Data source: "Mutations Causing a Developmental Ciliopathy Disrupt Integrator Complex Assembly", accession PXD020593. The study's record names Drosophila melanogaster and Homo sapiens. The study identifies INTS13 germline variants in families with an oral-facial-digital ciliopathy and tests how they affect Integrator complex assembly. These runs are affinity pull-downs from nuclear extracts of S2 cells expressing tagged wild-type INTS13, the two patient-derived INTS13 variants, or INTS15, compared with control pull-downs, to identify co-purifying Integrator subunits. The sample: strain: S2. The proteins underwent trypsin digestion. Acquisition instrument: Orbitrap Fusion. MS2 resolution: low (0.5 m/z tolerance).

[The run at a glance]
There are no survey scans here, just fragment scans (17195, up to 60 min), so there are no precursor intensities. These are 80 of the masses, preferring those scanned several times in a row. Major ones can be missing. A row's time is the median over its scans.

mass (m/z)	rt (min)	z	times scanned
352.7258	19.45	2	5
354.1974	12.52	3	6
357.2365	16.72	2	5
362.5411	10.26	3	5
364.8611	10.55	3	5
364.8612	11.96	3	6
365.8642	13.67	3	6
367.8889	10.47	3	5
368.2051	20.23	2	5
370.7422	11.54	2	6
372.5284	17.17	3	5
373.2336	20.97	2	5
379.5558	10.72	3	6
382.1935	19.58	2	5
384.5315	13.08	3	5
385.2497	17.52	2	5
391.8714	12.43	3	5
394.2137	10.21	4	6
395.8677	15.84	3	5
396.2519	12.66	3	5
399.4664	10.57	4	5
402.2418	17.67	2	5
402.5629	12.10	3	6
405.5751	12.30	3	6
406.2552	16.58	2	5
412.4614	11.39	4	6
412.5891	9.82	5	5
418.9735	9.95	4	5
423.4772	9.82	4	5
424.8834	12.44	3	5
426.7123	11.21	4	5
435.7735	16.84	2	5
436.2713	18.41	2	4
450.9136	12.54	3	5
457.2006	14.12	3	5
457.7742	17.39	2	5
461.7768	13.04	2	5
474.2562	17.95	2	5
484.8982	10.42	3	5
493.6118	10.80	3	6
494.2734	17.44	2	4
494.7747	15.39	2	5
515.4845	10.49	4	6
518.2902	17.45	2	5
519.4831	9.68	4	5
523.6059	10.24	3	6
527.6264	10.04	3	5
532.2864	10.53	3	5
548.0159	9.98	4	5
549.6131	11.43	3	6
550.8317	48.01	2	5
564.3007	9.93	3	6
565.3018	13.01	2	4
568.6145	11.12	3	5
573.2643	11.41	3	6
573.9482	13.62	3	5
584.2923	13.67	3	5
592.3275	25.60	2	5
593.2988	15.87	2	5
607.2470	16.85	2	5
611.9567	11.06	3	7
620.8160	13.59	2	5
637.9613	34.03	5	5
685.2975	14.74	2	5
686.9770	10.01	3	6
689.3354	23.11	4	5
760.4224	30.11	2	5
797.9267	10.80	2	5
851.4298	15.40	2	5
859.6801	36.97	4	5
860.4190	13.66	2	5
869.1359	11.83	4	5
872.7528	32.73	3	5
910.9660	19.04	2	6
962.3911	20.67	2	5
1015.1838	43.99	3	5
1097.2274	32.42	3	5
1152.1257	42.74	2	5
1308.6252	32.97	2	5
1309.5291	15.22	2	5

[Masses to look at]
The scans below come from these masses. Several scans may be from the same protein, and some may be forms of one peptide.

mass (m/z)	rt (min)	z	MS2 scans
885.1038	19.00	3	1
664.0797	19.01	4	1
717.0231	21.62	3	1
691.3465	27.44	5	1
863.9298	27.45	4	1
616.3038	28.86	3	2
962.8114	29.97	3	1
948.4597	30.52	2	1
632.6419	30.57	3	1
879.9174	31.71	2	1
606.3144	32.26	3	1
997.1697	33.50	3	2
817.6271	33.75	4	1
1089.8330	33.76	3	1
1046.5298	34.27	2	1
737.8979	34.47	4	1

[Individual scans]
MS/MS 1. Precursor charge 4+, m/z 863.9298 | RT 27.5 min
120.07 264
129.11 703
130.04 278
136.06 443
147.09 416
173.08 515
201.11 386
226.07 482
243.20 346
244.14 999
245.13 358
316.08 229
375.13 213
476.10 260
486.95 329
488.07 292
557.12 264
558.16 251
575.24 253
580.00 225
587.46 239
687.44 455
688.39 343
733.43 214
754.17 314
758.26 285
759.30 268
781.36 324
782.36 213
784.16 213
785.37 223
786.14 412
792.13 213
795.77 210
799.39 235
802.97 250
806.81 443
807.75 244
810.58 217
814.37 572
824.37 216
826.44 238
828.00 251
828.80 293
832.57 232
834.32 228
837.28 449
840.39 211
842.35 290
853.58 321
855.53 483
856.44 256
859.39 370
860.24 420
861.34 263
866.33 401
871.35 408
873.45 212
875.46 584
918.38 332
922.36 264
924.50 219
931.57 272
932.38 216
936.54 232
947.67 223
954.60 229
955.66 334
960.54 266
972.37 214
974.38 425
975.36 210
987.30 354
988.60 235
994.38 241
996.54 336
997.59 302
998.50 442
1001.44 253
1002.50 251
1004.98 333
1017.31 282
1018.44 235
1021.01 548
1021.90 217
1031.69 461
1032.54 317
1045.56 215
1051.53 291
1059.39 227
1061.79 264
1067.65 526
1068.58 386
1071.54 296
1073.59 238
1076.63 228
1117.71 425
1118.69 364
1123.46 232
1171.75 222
Proposed peptide: SLNKDEALTSC[+57.0215]TAAQLHFILQHHFDVTMPK [99%]
Fragment annotation: immonium F 120.07 | y1-H2O 129.11 | y1 147.09 | a2 173.08 | b2 201.11 | y2-H2O 226.07 | y2 244.14 | y3 375.13 | y4 476.10 | b9 2+ 486.95 | y5 575.24 | b6 687.44 | b7 758.26 | b15 2+ 795.77 | y21 3+ 828.00 | y7 837.28 | prec-H2O 4+ 859.39 | b8 871.35 | b9 972.37 | y8 974.38 | y8 13C 975.36 | b18 2+ 994.38 | y17 2+ 1031.69 | b10 1059.39 | y19 2+ 1117.71 | b21 2+ 1171.75

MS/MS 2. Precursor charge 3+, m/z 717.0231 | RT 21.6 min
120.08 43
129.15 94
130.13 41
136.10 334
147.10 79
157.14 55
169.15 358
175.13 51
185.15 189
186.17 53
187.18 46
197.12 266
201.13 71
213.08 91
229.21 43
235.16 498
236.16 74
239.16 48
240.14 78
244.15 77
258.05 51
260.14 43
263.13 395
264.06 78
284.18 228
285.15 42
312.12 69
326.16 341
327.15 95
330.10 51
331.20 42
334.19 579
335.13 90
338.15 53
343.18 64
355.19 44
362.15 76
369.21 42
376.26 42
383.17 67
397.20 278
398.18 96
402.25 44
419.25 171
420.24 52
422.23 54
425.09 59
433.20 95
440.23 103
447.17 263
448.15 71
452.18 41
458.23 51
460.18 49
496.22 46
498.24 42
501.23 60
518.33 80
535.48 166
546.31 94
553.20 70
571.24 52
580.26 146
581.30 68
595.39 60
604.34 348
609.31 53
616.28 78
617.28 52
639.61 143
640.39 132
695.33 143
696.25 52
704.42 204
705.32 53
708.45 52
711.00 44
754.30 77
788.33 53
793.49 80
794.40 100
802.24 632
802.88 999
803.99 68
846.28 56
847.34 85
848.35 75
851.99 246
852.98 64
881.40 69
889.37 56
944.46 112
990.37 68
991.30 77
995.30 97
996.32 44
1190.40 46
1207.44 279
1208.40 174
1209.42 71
Proposed peptide: YVALVPVEAPDNGEDKNYR [99%]
Fragment annotation: immonium Y 136.10 | y1 175.13 | a2 235.16 | b2 263.13 | b3 334.19 | y2 338.15 | a4 419.25 | b4 447.17 | b4 13C 448.15 | y3 452.18 | y8 2+ 498.24 | a5 518.33 | y14 3+ 535.48 | b5 546.31 | y4 580.26 | y4 13C 581.30 | y10 2+ 604.34 | y11 2+ 639.61 | y5 695.33 | y5 13C 696.25 | y12 2+ 704.42 | y14-H2O 2+ 793.49 | y14 2+ 802.24 | y15 2+ 851.99 | y7 881.40 | y17 2+ 944.46 | y8 995.30 | y8 13C 996.32 | y10 1207.44 | y10 13C 1208.40

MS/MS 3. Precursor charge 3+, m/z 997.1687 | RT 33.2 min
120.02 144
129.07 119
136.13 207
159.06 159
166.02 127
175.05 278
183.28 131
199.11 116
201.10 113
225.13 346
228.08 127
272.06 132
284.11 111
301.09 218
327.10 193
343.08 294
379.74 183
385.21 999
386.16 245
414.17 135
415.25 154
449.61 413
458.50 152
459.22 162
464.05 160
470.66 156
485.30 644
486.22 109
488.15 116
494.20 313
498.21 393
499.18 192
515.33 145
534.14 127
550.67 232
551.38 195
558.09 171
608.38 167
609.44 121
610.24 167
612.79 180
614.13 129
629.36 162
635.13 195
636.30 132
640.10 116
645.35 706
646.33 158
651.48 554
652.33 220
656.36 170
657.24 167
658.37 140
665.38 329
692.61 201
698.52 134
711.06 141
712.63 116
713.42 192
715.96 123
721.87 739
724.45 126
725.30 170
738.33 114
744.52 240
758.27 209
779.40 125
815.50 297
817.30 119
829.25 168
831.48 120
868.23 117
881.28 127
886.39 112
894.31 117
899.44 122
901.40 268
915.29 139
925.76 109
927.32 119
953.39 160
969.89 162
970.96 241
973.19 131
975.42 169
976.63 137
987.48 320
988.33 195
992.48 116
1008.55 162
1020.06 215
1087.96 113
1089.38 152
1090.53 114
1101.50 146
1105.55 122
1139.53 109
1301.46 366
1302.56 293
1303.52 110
Proposed peptide: HSPPPLEASALDNIVM[+15.9949]PDNC[+57.0215]AVFLPLR [99%]
Fragment annotation: immonium F 120.02 | y1 175.05 | b2 225.13 | b7 2+ 379.74 | y3 385.21 | y3 13C 386.16 | b8 2+ 415.25 | b10 2+ 494.20 | y4 498.21 | b12 2+ 608.38 | b6 629.36 | y5 645.35 | y5 13C 646.33 | y11 2+ 651.48 | b13 2+ 665.38 | b14 2+ 721.87 | y6 744.52 | b7 758.27 | y7 815.50 | b8 829.25 | y8 975.42 | b10 987.48 | b10 13C 988.33 | b20 2+ 1087.96 | y9 1089.38 | y9 13C 1090.53 | y11 1301.46 | y11 13C 1302.56

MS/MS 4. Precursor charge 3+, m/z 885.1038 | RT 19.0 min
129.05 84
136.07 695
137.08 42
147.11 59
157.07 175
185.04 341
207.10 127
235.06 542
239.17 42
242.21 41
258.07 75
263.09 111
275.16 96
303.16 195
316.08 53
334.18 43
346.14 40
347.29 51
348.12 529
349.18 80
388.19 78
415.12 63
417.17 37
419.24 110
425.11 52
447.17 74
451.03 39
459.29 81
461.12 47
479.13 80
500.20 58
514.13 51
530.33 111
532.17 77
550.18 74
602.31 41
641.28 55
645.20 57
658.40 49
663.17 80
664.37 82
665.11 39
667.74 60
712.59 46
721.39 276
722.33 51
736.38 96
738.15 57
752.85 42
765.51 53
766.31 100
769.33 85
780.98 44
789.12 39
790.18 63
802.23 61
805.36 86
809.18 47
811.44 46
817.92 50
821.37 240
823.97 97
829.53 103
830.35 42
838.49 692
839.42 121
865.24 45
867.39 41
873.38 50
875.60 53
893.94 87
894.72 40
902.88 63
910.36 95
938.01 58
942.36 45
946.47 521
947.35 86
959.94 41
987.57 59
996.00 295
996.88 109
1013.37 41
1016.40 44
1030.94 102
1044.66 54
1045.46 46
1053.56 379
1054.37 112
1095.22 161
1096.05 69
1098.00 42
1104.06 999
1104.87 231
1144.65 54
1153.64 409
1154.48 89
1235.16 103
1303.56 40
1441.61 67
Proposed peptide: IAYVTDVSEPHPSNSNHFQAALQK [99%]
Fragment annotation: y1-H2O 129.05 | immonium Y 136.07 | y1 147.11 | a2 157.07 | b2 185.04 | y2-NH3 258.07 | y2 275.16 | b3 348.12 | y3 388.19 | a4 419.24 | b4 447.17 | y4 459.29 | y5 530.33 | y6-NH3 641.28 | b6-H2O 645.20 | y6 658.40 | b6 663.17 | y13 2+ 721.39 | y20 3+ 736.38 | y21 3+ 769.33 | y7 805.36 | a8 821.37 | y22 3+ 823.97 | y15-H2O 2+ 829.53 | y15 2+ 838.49 | y16-H2O 2+ 893.94 | y16 2+ 902.88 | y8 942.36 | y17 2+ 946.47 | y18 2+ 996.00 | y19 2+ 1053.56 | y20-H2O 2+ 1095.22 | b20 2+ 1098.00 | y20 2+ 1104.06 | y21 2+ 1153.64 | y22 2+ 1235.16 | y13 1441.61

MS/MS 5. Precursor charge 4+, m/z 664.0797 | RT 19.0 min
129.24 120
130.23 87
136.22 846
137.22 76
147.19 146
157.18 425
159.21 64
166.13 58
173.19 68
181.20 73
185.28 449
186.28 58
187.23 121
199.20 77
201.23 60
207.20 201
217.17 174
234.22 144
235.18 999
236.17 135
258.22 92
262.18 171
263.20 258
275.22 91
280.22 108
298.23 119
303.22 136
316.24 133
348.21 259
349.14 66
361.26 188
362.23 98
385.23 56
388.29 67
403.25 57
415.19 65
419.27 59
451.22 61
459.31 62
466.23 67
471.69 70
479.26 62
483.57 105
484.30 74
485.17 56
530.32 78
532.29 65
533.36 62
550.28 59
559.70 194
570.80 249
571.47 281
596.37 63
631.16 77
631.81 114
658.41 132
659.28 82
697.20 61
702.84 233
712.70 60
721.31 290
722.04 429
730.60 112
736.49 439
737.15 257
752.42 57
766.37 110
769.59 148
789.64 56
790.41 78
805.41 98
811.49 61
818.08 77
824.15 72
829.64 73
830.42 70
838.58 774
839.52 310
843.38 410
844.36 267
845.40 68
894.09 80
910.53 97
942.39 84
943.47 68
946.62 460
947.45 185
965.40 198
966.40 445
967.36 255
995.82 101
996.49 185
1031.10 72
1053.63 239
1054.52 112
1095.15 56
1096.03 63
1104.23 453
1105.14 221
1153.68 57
The same neutral mass as scan 4, in a different charge state and at about the same time. The peaks in common include scan 4's y13 2+, y15 2+, y17 2+, y18 2+, y20 2+, y20 3+, y21 2+ and y21 3+.
Proposed peptide: IAYVTDVSEPHPSNSNHFQAALQK [99%]
Fragment annotation: immonium Y 136.22 | y1 147.19 | a2 157.18 | b2 185.28 | y2-NH3 258.22 | y2 275.22 | b3 348.21 | y3 388.29 | y7 2+ 403.25 | y4 459.31 | y6 658.41 | y19 3+ or b19-H2O 3+ 702.84 | y13 2+ 721.31 | y20 3+ 736.49 | y21 3+ 769.59 | y7 805.41 | y15 2+ 838.58 | y16-H2O 2+ 894.09 | y8 942.39 | y17 2+ 946.62 | y18 2+ 996.49 | y19 2+ or b19-H2O 2+ 1053.63 | y20 2+ 1104.23 | y21 2+ 1153.68

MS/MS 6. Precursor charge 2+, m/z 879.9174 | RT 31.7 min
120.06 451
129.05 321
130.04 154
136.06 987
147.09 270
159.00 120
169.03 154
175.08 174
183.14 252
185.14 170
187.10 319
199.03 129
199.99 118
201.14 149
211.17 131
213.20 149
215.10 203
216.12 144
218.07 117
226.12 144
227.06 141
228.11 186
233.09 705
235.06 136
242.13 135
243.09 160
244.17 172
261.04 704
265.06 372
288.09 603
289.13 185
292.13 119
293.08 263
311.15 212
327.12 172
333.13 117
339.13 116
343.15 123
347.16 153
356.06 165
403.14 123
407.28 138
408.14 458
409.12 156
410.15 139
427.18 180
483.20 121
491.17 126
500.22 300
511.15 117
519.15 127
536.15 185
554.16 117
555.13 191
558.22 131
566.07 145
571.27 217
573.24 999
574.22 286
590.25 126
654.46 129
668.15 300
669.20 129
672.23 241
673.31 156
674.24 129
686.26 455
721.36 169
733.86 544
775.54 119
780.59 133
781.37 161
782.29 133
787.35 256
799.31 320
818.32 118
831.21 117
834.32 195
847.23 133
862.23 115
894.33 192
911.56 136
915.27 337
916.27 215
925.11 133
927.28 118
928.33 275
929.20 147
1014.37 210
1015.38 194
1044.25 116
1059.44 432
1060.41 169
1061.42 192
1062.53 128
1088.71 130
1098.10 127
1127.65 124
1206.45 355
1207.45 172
Proposed peptide: YEPYFMEILPEEAK [99%]
Fragment annotation: immonium F 120.06 | y1-H2O 129.05 | y1 147.09 | y2 218.07 | a2 265.06 | b2 293.08 | y3 347.16 | y5 573.24 | y5 13C 574.22 | a5 672.23 | y6 686.26 | y12 2+ 733.86 | y7 799.31 | b6 831.21 | y8 928.33 | y8 13C 929.20 | y9 1059.44 | y9 13C 1060.41 | y10 1206.45 | y10 13C 1207.45

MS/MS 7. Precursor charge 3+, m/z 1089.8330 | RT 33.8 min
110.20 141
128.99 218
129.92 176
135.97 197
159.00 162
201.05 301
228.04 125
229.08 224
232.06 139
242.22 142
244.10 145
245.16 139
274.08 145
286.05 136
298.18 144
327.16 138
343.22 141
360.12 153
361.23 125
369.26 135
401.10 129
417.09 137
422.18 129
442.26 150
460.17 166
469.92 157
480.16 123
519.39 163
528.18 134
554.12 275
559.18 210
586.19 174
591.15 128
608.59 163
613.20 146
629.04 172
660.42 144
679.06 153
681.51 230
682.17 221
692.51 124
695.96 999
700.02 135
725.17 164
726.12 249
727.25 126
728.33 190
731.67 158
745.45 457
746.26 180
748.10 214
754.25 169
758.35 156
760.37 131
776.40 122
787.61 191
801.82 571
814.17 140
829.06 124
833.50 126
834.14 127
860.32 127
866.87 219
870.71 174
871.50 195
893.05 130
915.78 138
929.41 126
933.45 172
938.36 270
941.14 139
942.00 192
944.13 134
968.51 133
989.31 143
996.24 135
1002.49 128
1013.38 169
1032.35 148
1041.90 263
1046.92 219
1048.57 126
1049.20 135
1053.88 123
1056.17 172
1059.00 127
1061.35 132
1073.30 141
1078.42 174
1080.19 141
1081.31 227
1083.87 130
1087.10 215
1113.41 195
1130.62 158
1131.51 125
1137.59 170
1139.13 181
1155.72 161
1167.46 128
Proposed peptide: ASDLEGKEFEFHVIPMVDDFDYEPFYK [90%]
Fragment annotation: immonium H 110.20 | immonium Y 135.97 | b2 159.00 | b3 274.08 | y4 or b10 2+ 554.12 | b12 2+ 695.96 | b13 2+ 745.45 | b14 2+ 801.82 | y13 2+ 833.50

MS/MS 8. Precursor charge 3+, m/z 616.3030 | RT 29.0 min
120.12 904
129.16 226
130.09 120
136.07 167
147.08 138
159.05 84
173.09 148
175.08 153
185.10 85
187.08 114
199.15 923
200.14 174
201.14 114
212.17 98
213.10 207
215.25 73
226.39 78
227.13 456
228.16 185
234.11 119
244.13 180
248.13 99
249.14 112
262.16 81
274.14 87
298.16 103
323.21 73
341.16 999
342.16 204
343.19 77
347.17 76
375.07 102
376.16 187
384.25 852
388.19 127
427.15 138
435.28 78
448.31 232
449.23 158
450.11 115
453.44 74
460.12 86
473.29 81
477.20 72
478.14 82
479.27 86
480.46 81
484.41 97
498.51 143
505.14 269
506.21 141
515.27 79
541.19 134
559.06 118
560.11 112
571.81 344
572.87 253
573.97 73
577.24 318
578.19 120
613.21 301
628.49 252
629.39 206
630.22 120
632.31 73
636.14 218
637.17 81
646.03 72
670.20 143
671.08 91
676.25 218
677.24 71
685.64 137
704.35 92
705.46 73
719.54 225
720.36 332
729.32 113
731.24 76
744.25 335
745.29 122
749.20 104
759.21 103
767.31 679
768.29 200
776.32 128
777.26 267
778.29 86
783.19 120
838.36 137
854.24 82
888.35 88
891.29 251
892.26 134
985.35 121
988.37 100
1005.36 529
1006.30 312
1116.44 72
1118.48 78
Proposed peptide: LLPDYEMFAPEAEPPK [99%]
Fragment annotation: immonium F 120.12 | immonium Y 136.07 | y1 147.08 | a2 199.15 | b2 227.13 | y2 244.13 | y3-H2O 323.21 | y3 341.16 | y7 2+ 384.25 | b8 2+ 505.14 | y5 541.19 | y10 2+ 559.06 | y6 670.20 | b6 731.24 | y7 767.31 | y7 13C 768.29 | y8 838.36 | y9 985.35 | y10 1116.44

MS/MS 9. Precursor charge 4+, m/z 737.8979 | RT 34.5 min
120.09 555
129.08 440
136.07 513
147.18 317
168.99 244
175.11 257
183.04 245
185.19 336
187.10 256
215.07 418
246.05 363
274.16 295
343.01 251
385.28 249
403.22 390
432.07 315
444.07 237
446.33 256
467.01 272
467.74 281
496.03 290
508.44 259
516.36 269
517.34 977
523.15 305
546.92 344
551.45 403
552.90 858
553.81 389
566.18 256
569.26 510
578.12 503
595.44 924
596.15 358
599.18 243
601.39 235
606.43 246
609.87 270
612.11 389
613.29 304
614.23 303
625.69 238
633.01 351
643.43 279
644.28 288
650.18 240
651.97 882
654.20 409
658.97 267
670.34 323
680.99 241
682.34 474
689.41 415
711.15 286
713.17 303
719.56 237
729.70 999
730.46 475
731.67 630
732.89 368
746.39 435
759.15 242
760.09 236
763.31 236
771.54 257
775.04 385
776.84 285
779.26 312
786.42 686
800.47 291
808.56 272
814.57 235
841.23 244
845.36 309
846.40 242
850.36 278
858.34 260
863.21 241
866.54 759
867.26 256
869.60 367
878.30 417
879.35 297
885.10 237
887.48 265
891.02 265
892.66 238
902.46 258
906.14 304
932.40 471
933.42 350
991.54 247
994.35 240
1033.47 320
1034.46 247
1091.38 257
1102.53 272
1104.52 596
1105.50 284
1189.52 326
Proposed peptide: KPLHEDEIAAIC[+57.0215]LGVLSGLSYLHSLGR [99%]
Fragment annotation: immonium Y 136.07 | y1 175.11 | y4 432.07 | b9 2+ 517.34 | b10 2+ 552.90 | y5 569.26 | y16 3+ 578.12 | y6 682.34 | b12 2+ 689.41 | y14 2+ 729.70 | y15 2+ 786.42 | y7 845.36 | y16 2+ 866.54 | y8 932.40 | y8 13C 933.42 | y19 2+ 994.35 | b9 1033.47 | b9 13C 1034.46 | y10 1102.53 | b10 1104.52 | b10 13C 1105.50 | y11 1189.52

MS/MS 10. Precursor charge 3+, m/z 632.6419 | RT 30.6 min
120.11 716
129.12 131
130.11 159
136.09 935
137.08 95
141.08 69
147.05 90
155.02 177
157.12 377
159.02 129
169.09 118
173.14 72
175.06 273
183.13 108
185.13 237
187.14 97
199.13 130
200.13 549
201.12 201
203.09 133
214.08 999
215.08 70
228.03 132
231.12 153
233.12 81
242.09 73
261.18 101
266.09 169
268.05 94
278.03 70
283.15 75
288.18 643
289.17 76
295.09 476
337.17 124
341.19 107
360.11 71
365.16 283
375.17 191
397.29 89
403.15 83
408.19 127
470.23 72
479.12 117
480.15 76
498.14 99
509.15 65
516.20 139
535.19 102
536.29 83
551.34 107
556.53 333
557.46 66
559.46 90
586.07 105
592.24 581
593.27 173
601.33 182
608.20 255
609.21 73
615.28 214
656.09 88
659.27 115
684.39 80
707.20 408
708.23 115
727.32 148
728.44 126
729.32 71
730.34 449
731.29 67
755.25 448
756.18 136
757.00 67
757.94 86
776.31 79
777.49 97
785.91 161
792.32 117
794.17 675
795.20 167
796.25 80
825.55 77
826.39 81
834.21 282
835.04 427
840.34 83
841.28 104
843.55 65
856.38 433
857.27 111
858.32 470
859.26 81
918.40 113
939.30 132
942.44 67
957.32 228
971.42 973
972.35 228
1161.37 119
Proposed peptide: ALPPAVWGFYSDGC[+57.0215]SIR [99%]
Fragment annotation: immonium F 120.11 | immonium Y 136.09 | a2 157.12 | immonium W 159.02 | y1 175.06 | b2 185.13 | y4 2+ 268.05 | y2 288.18 | y3 375.17 | y8 2+ 479.12 | y4 535.19 | y5 592.24 | y5 13C 593.27 | y6 707.20 | y6 13C 708.23 | y7-H2O 776.31 | b8 792.32 | y7 794.17 | y7 13C 795.20 | y15 2+ 856.38 | y8 957.32 | y10 1161.37

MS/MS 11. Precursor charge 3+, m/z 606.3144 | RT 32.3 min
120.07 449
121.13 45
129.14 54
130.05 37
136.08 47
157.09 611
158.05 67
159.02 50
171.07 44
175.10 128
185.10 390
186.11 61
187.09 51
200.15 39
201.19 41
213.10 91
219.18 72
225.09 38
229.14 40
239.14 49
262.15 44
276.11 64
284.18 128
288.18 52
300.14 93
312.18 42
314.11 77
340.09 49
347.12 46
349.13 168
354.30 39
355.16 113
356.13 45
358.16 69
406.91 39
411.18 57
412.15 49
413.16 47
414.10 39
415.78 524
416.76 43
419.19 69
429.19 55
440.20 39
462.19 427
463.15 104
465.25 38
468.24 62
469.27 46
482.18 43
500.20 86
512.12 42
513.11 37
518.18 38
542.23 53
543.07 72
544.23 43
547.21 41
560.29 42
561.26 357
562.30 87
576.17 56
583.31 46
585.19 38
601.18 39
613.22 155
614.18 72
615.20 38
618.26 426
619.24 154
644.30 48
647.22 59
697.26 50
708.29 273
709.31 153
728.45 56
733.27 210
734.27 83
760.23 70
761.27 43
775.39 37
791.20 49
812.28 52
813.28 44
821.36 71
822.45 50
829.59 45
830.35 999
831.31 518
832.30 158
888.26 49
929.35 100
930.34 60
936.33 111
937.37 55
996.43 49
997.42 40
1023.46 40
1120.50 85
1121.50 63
Proposed peptide: AIELDAFQVPDAQMLR [98%]
Fragment annotation: immonium F 120.07 | a2 or y1-H2O 157.09 | y1 175.10 | b2 185.10 | y2 288.18 | b3 314.11 | y7 2+ 415.78 | y3 419.19 | y8 2+ 465.25 | b5 542.23 | y4 547.21 | b6 613.22 | b6 13C 614.18 | y5 618.26 | y5 13C 619.24 | y6 733.27 | y6 13C 734.27 | b7 760.23 | b7 13C 761.27 | y7 830.35 | y7 13C 831.31 | y8 929.35 | y8 13C 930.34

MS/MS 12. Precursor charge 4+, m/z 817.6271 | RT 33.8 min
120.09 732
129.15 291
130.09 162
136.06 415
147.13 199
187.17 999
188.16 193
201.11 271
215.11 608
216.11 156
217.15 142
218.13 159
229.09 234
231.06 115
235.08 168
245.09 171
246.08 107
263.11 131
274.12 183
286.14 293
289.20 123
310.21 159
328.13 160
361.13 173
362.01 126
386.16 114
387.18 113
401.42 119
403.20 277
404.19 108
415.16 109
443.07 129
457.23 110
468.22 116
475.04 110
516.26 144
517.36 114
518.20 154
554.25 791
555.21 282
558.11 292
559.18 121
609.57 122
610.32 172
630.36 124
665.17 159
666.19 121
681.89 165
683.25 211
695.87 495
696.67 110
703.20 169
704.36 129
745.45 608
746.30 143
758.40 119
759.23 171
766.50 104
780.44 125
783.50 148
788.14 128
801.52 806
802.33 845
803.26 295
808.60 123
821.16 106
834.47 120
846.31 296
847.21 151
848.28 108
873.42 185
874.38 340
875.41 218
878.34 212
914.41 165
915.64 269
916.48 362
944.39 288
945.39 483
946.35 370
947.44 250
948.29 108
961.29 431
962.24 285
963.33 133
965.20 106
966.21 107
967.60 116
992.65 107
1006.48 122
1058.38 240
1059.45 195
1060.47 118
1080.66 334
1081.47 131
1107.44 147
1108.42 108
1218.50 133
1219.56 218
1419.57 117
The same neutral mass as scan 7, in a different charge state and at about the same time. Recurring here: that scan's b3, b12 2+ and b13 2+.
Proposed peptide: ASDLEGKEFEFHVIPMVDDFDYEPFYK [99%]
Fragment annotation: immonium F 120.09 | immonium Y 136.06 | y1 147.13 | b3 274.12 | y2 310.21 | y3 457.23 | b5 516.26 | y4 554.25 | y5 683.25 | b12 2+ 695.87 | b13 2+ 745.45 | y6 846.31 | y6 13C 847.21 | y7 961.29 | y7 13C 962.24 | b19 2+ 1080.66 | y19 2+ 1219.56 | y11-H2O 1419.57

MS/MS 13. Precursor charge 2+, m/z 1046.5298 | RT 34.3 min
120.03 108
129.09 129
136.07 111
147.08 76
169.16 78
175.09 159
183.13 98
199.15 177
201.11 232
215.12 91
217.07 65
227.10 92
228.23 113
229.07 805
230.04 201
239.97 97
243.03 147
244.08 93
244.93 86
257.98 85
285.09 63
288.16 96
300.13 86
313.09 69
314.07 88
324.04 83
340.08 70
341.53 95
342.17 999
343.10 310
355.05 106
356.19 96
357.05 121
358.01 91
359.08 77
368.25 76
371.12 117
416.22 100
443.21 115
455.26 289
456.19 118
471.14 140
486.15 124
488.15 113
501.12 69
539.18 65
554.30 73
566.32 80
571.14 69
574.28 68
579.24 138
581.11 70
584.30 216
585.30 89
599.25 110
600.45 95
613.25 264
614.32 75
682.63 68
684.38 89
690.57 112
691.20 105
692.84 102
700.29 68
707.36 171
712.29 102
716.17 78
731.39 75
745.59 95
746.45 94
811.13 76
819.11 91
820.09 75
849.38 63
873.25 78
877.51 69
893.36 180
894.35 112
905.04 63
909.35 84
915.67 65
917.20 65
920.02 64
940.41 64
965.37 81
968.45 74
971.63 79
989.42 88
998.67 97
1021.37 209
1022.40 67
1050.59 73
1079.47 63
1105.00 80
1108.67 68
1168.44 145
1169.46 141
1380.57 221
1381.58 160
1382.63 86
Proposed peptide: DLIIEQPDFQWQYQLR [99%]
Fragment annotation: immonium F 120.03 | immonium Y 136.07 | y1 175.09 | a2 201.11 | b2 229.07 | y2 288.16 | a3 314.07 | b3 342.17 | y3 416.22 | b4 455.26 | b4 13C 456.19 | b5-H2O 566.32 | y4 579.24 | b5 584.30 | b5 13C 585.30 | a6 684.38 | y5 707.36 | b6 712.29 | y6 893.36 | y6 13C 894.35 | y7 1021.37 | y7 13C 1022.40 | y8 1168.44 | y10 1380.57 | y10 13C 1381.58

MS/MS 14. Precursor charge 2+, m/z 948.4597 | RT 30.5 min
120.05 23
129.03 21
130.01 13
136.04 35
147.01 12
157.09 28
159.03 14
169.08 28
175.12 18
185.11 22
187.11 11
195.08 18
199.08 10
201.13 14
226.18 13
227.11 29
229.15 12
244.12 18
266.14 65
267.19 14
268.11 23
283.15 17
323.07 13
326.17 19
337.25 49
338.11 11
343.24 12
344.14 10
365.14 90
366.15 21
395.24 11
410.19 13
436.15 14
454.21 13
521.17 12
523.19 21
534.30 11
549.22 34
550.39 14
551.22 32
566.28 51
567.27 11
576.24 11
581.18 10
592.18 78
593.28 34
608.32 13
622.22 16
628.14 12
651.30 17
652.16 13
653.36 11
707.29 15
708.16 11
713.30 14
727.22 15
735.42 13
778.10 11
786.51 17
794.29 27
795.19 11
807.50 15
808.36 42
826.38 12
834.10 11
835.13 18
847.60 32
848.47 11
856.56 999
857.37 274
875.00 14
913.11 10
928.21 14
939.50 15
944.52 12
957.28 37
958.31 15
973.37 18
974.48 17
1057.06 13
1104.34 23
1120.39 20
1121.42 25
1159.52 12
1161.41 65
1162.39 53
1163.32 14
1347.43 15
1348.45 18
The same neutral mass as scan 10, in a different charge state and at about the same time. The peaks in common include that scan's b2, y5, y7, y8, y10 and y15 2+.
Proposed peptide: ALPPAVWGFYSDGC[+57.0215]SIR [99%]
Fragment annotation: immonium F 120.05 | immonium Y 136.04 | b2 185.11 | b6 549.22 | b6 13C 550.39 | y5 592.18 | y5 13C 593.28 | y7 794.29 | y7 13C 795.19 | y15 2+ 856.56 | y8 957.28 | y8 13C 958.31 | y9 1104.34 | y10 1161.41 | y10 13C 1162.39

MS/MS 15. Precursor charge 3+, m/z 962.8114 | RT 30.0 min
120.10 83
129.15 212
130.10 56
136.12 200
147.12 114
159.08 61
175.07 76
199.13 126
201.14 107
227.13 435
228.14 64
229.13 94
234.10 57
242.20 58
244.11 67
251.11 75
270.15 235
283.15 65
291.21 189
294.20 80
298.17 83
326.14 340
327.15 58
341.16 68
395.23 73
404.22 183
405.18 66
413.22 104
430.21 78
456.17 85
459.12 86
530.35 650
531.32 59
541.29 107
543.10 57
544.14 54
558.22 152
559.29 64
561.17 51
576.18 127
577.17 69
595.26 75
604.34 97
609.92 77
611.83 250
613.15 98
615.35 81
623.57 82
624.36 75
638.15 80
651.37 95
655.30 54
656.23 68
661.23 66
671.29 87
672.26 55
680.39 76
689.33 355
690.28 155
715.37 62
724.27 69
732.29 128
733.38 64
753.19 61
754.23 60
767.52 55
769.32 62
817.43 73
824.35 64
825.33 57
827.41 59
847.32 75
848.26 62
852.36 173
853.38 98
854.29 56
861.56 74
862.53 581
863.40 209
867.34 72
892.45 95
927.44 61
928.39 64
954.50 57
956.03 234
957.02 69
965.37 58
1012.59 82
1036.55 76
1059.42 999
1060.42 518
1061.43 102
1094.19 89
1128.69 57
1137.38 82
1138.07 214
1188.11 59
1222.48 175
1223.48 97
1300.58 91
Proposed peptide: SSLPEVSYIKPANFMYPDDQSIIGSK [99%]
Fragment annotation: immonium F 120.10 | y1-H2O 129.15 | immonium Y 136.12 | y1 147.12 | b2 175.07 | y2 234.10 | b3-H2O 270.15 | y3 291.21 | y4 404.22 | y4 13C 405.18 | y10 2+ 530.35 | b6-H2O 595.26 | y6 604.34 | y11 2+ 611.83 | b6 613.15 | y7-NH3 715.37 | y7 732.29 | y7 13C 733.38 | b14 2+ 767.52 | y8 847.32 | y17 2+ 956.03 | y18 2+ 1012.59 | y10 1059.42 | y10 13C 1060.42 | y19 2+ 1094.19 | y20 2+ 1137.38 | y11 1222.48 | y11 13C 1223.48 | y23 2+ 1300.58

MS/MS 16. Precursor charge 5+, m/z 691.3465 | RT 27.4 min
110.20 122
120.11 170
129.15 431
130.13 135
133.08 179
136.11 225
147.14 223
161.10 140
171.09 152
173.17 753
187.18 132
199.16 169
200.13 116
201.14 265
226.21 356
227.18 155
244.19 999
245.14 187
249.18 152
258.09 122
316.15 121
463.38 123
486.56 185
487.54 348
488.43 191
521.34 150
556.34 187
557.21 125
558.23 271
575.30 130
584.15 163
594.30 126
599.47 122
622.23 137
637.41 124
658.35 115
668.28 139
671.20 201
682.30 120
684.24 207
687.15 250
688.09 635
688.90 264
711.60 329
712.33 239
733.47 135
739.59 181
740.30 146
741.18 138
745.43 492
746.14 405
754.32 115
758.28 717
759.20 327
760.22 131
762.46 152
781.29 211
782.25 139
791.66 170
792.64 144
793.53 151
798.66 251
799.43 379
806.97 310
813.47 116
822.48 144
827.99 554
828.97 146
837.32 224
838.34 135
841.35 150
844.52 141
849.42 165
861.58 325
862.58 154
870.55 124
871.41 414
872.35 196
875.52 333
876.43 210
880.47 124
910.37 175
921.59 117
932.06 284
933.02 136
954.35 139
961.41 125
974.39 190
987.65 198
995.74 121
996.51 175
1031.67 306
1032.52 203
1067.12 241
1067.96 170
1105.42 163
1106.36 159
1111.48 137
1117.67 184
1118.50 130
The same neutral mass as scan 1, at another charge and at about the same time. Recurring here: scan 1's y1, y2, y5, y7, y8, y17 2+, y19 2+ and y21 3+.
Proposed peptide: SLNKDEALTSC[+57.0215]TAAQLHFILQHHFDVTMPK [99%]
Fragment annotation: immonium H 110.20 | immonium F 120.11 | y1-H2O 129.15 | y1 147.14 | a2 173.17 | b2 201.14 | y2-H2O 226.21 | y2 244.19 | b5 558.23 | y5 575.30 | b6 687.15 | b7-H2O 740.30 | y19 3+ 745.43 | b7 758.28 | b7 13C 759.20 | y13 2+ 806.97 | y21 3+ 827.99 | y7 837.32 | y7 13C 838.34 | y22 3+ 861.58 | b8 871.41 | b8 13C 872.35 | y14 2+ 875.52 | y15 2+ 932.06 | y8 974.39 | y17 2+ 1031.67 | y18 2+ 1067.12 | y9 1111.48 | y19 2+ 1117.67

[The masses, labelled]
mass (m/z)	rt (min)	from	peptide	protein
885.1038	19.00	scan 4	IAYVTDVSEPHPSNSNHFQAALQK	a variant or close relative of Irbp
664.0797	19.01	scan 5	IAYVTDVSEPHPSNSNHFQAALQK	a variant or close relative of Irbp
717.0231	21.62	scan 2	YVALVPVEAPDNGEDKNYR	Irbp
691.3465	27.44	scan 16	SLNKDEALTSC[+57.0215]TAAQLHFILQHHFDVTMPK	Irbp
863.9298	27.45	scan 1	SLNKDEALTSC[+57.0215]TAAQLHFILQHHFDVTMPK	Irbp
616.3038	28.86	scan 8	LLPDYEMFAPEAEPPK	a variant or close relative of Irbp
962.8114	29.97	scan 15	SSLPEVSYIKPANFMYPDDQSIIGSK	Irbp
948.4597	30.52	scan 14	ALPPAVWGFYSDGC[+57.0215]SIR	NO66
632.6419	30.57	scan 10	ALPPAVWGFYSDGC[+57.0215]SIR	NO66
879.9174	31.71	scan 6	YEPYFMEILPEEAK	NO66
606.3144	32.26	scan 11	AIELDAFQVPDAQMLR	Irbp
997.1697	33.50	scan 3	HSPPPLEASALDNIVM[+15.9949]PDNC[+57.0215]AVFLPLR	Irbp
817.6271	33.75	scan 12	ASDLEGKEFEFHVIPMVDDFDYEPFYK	Irbp
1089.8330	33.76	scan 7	ASDLEGKEFEFHVIPMVDDFDYEPFYK	Irbp
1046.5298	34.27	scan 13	DLIIEQPDFQWQYQLR	Taf2
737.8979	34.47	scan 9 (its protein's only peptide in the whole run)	KPLHEDEIAAIC[+57.0215]LGVLSGLSYLHSLGR	Tao (rests on one peptide)

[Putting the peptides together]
- Scans 1, 2, 3, 4, 5, 7, 8, 11, 12, 15 and 16: 8 peptides of ATP-dependent DNA helicase 2 subunit 1 (Irbp, Q23976) or of its close relatives.
- Scans 6, 10 and 14: 2 peptides of Bifunctional lysine-specific demethylase and histidyl-hydroxylase NO66 (NO66, Q7K4H4). These scans cover residues 292-308 and 594-607 of its 653 residues.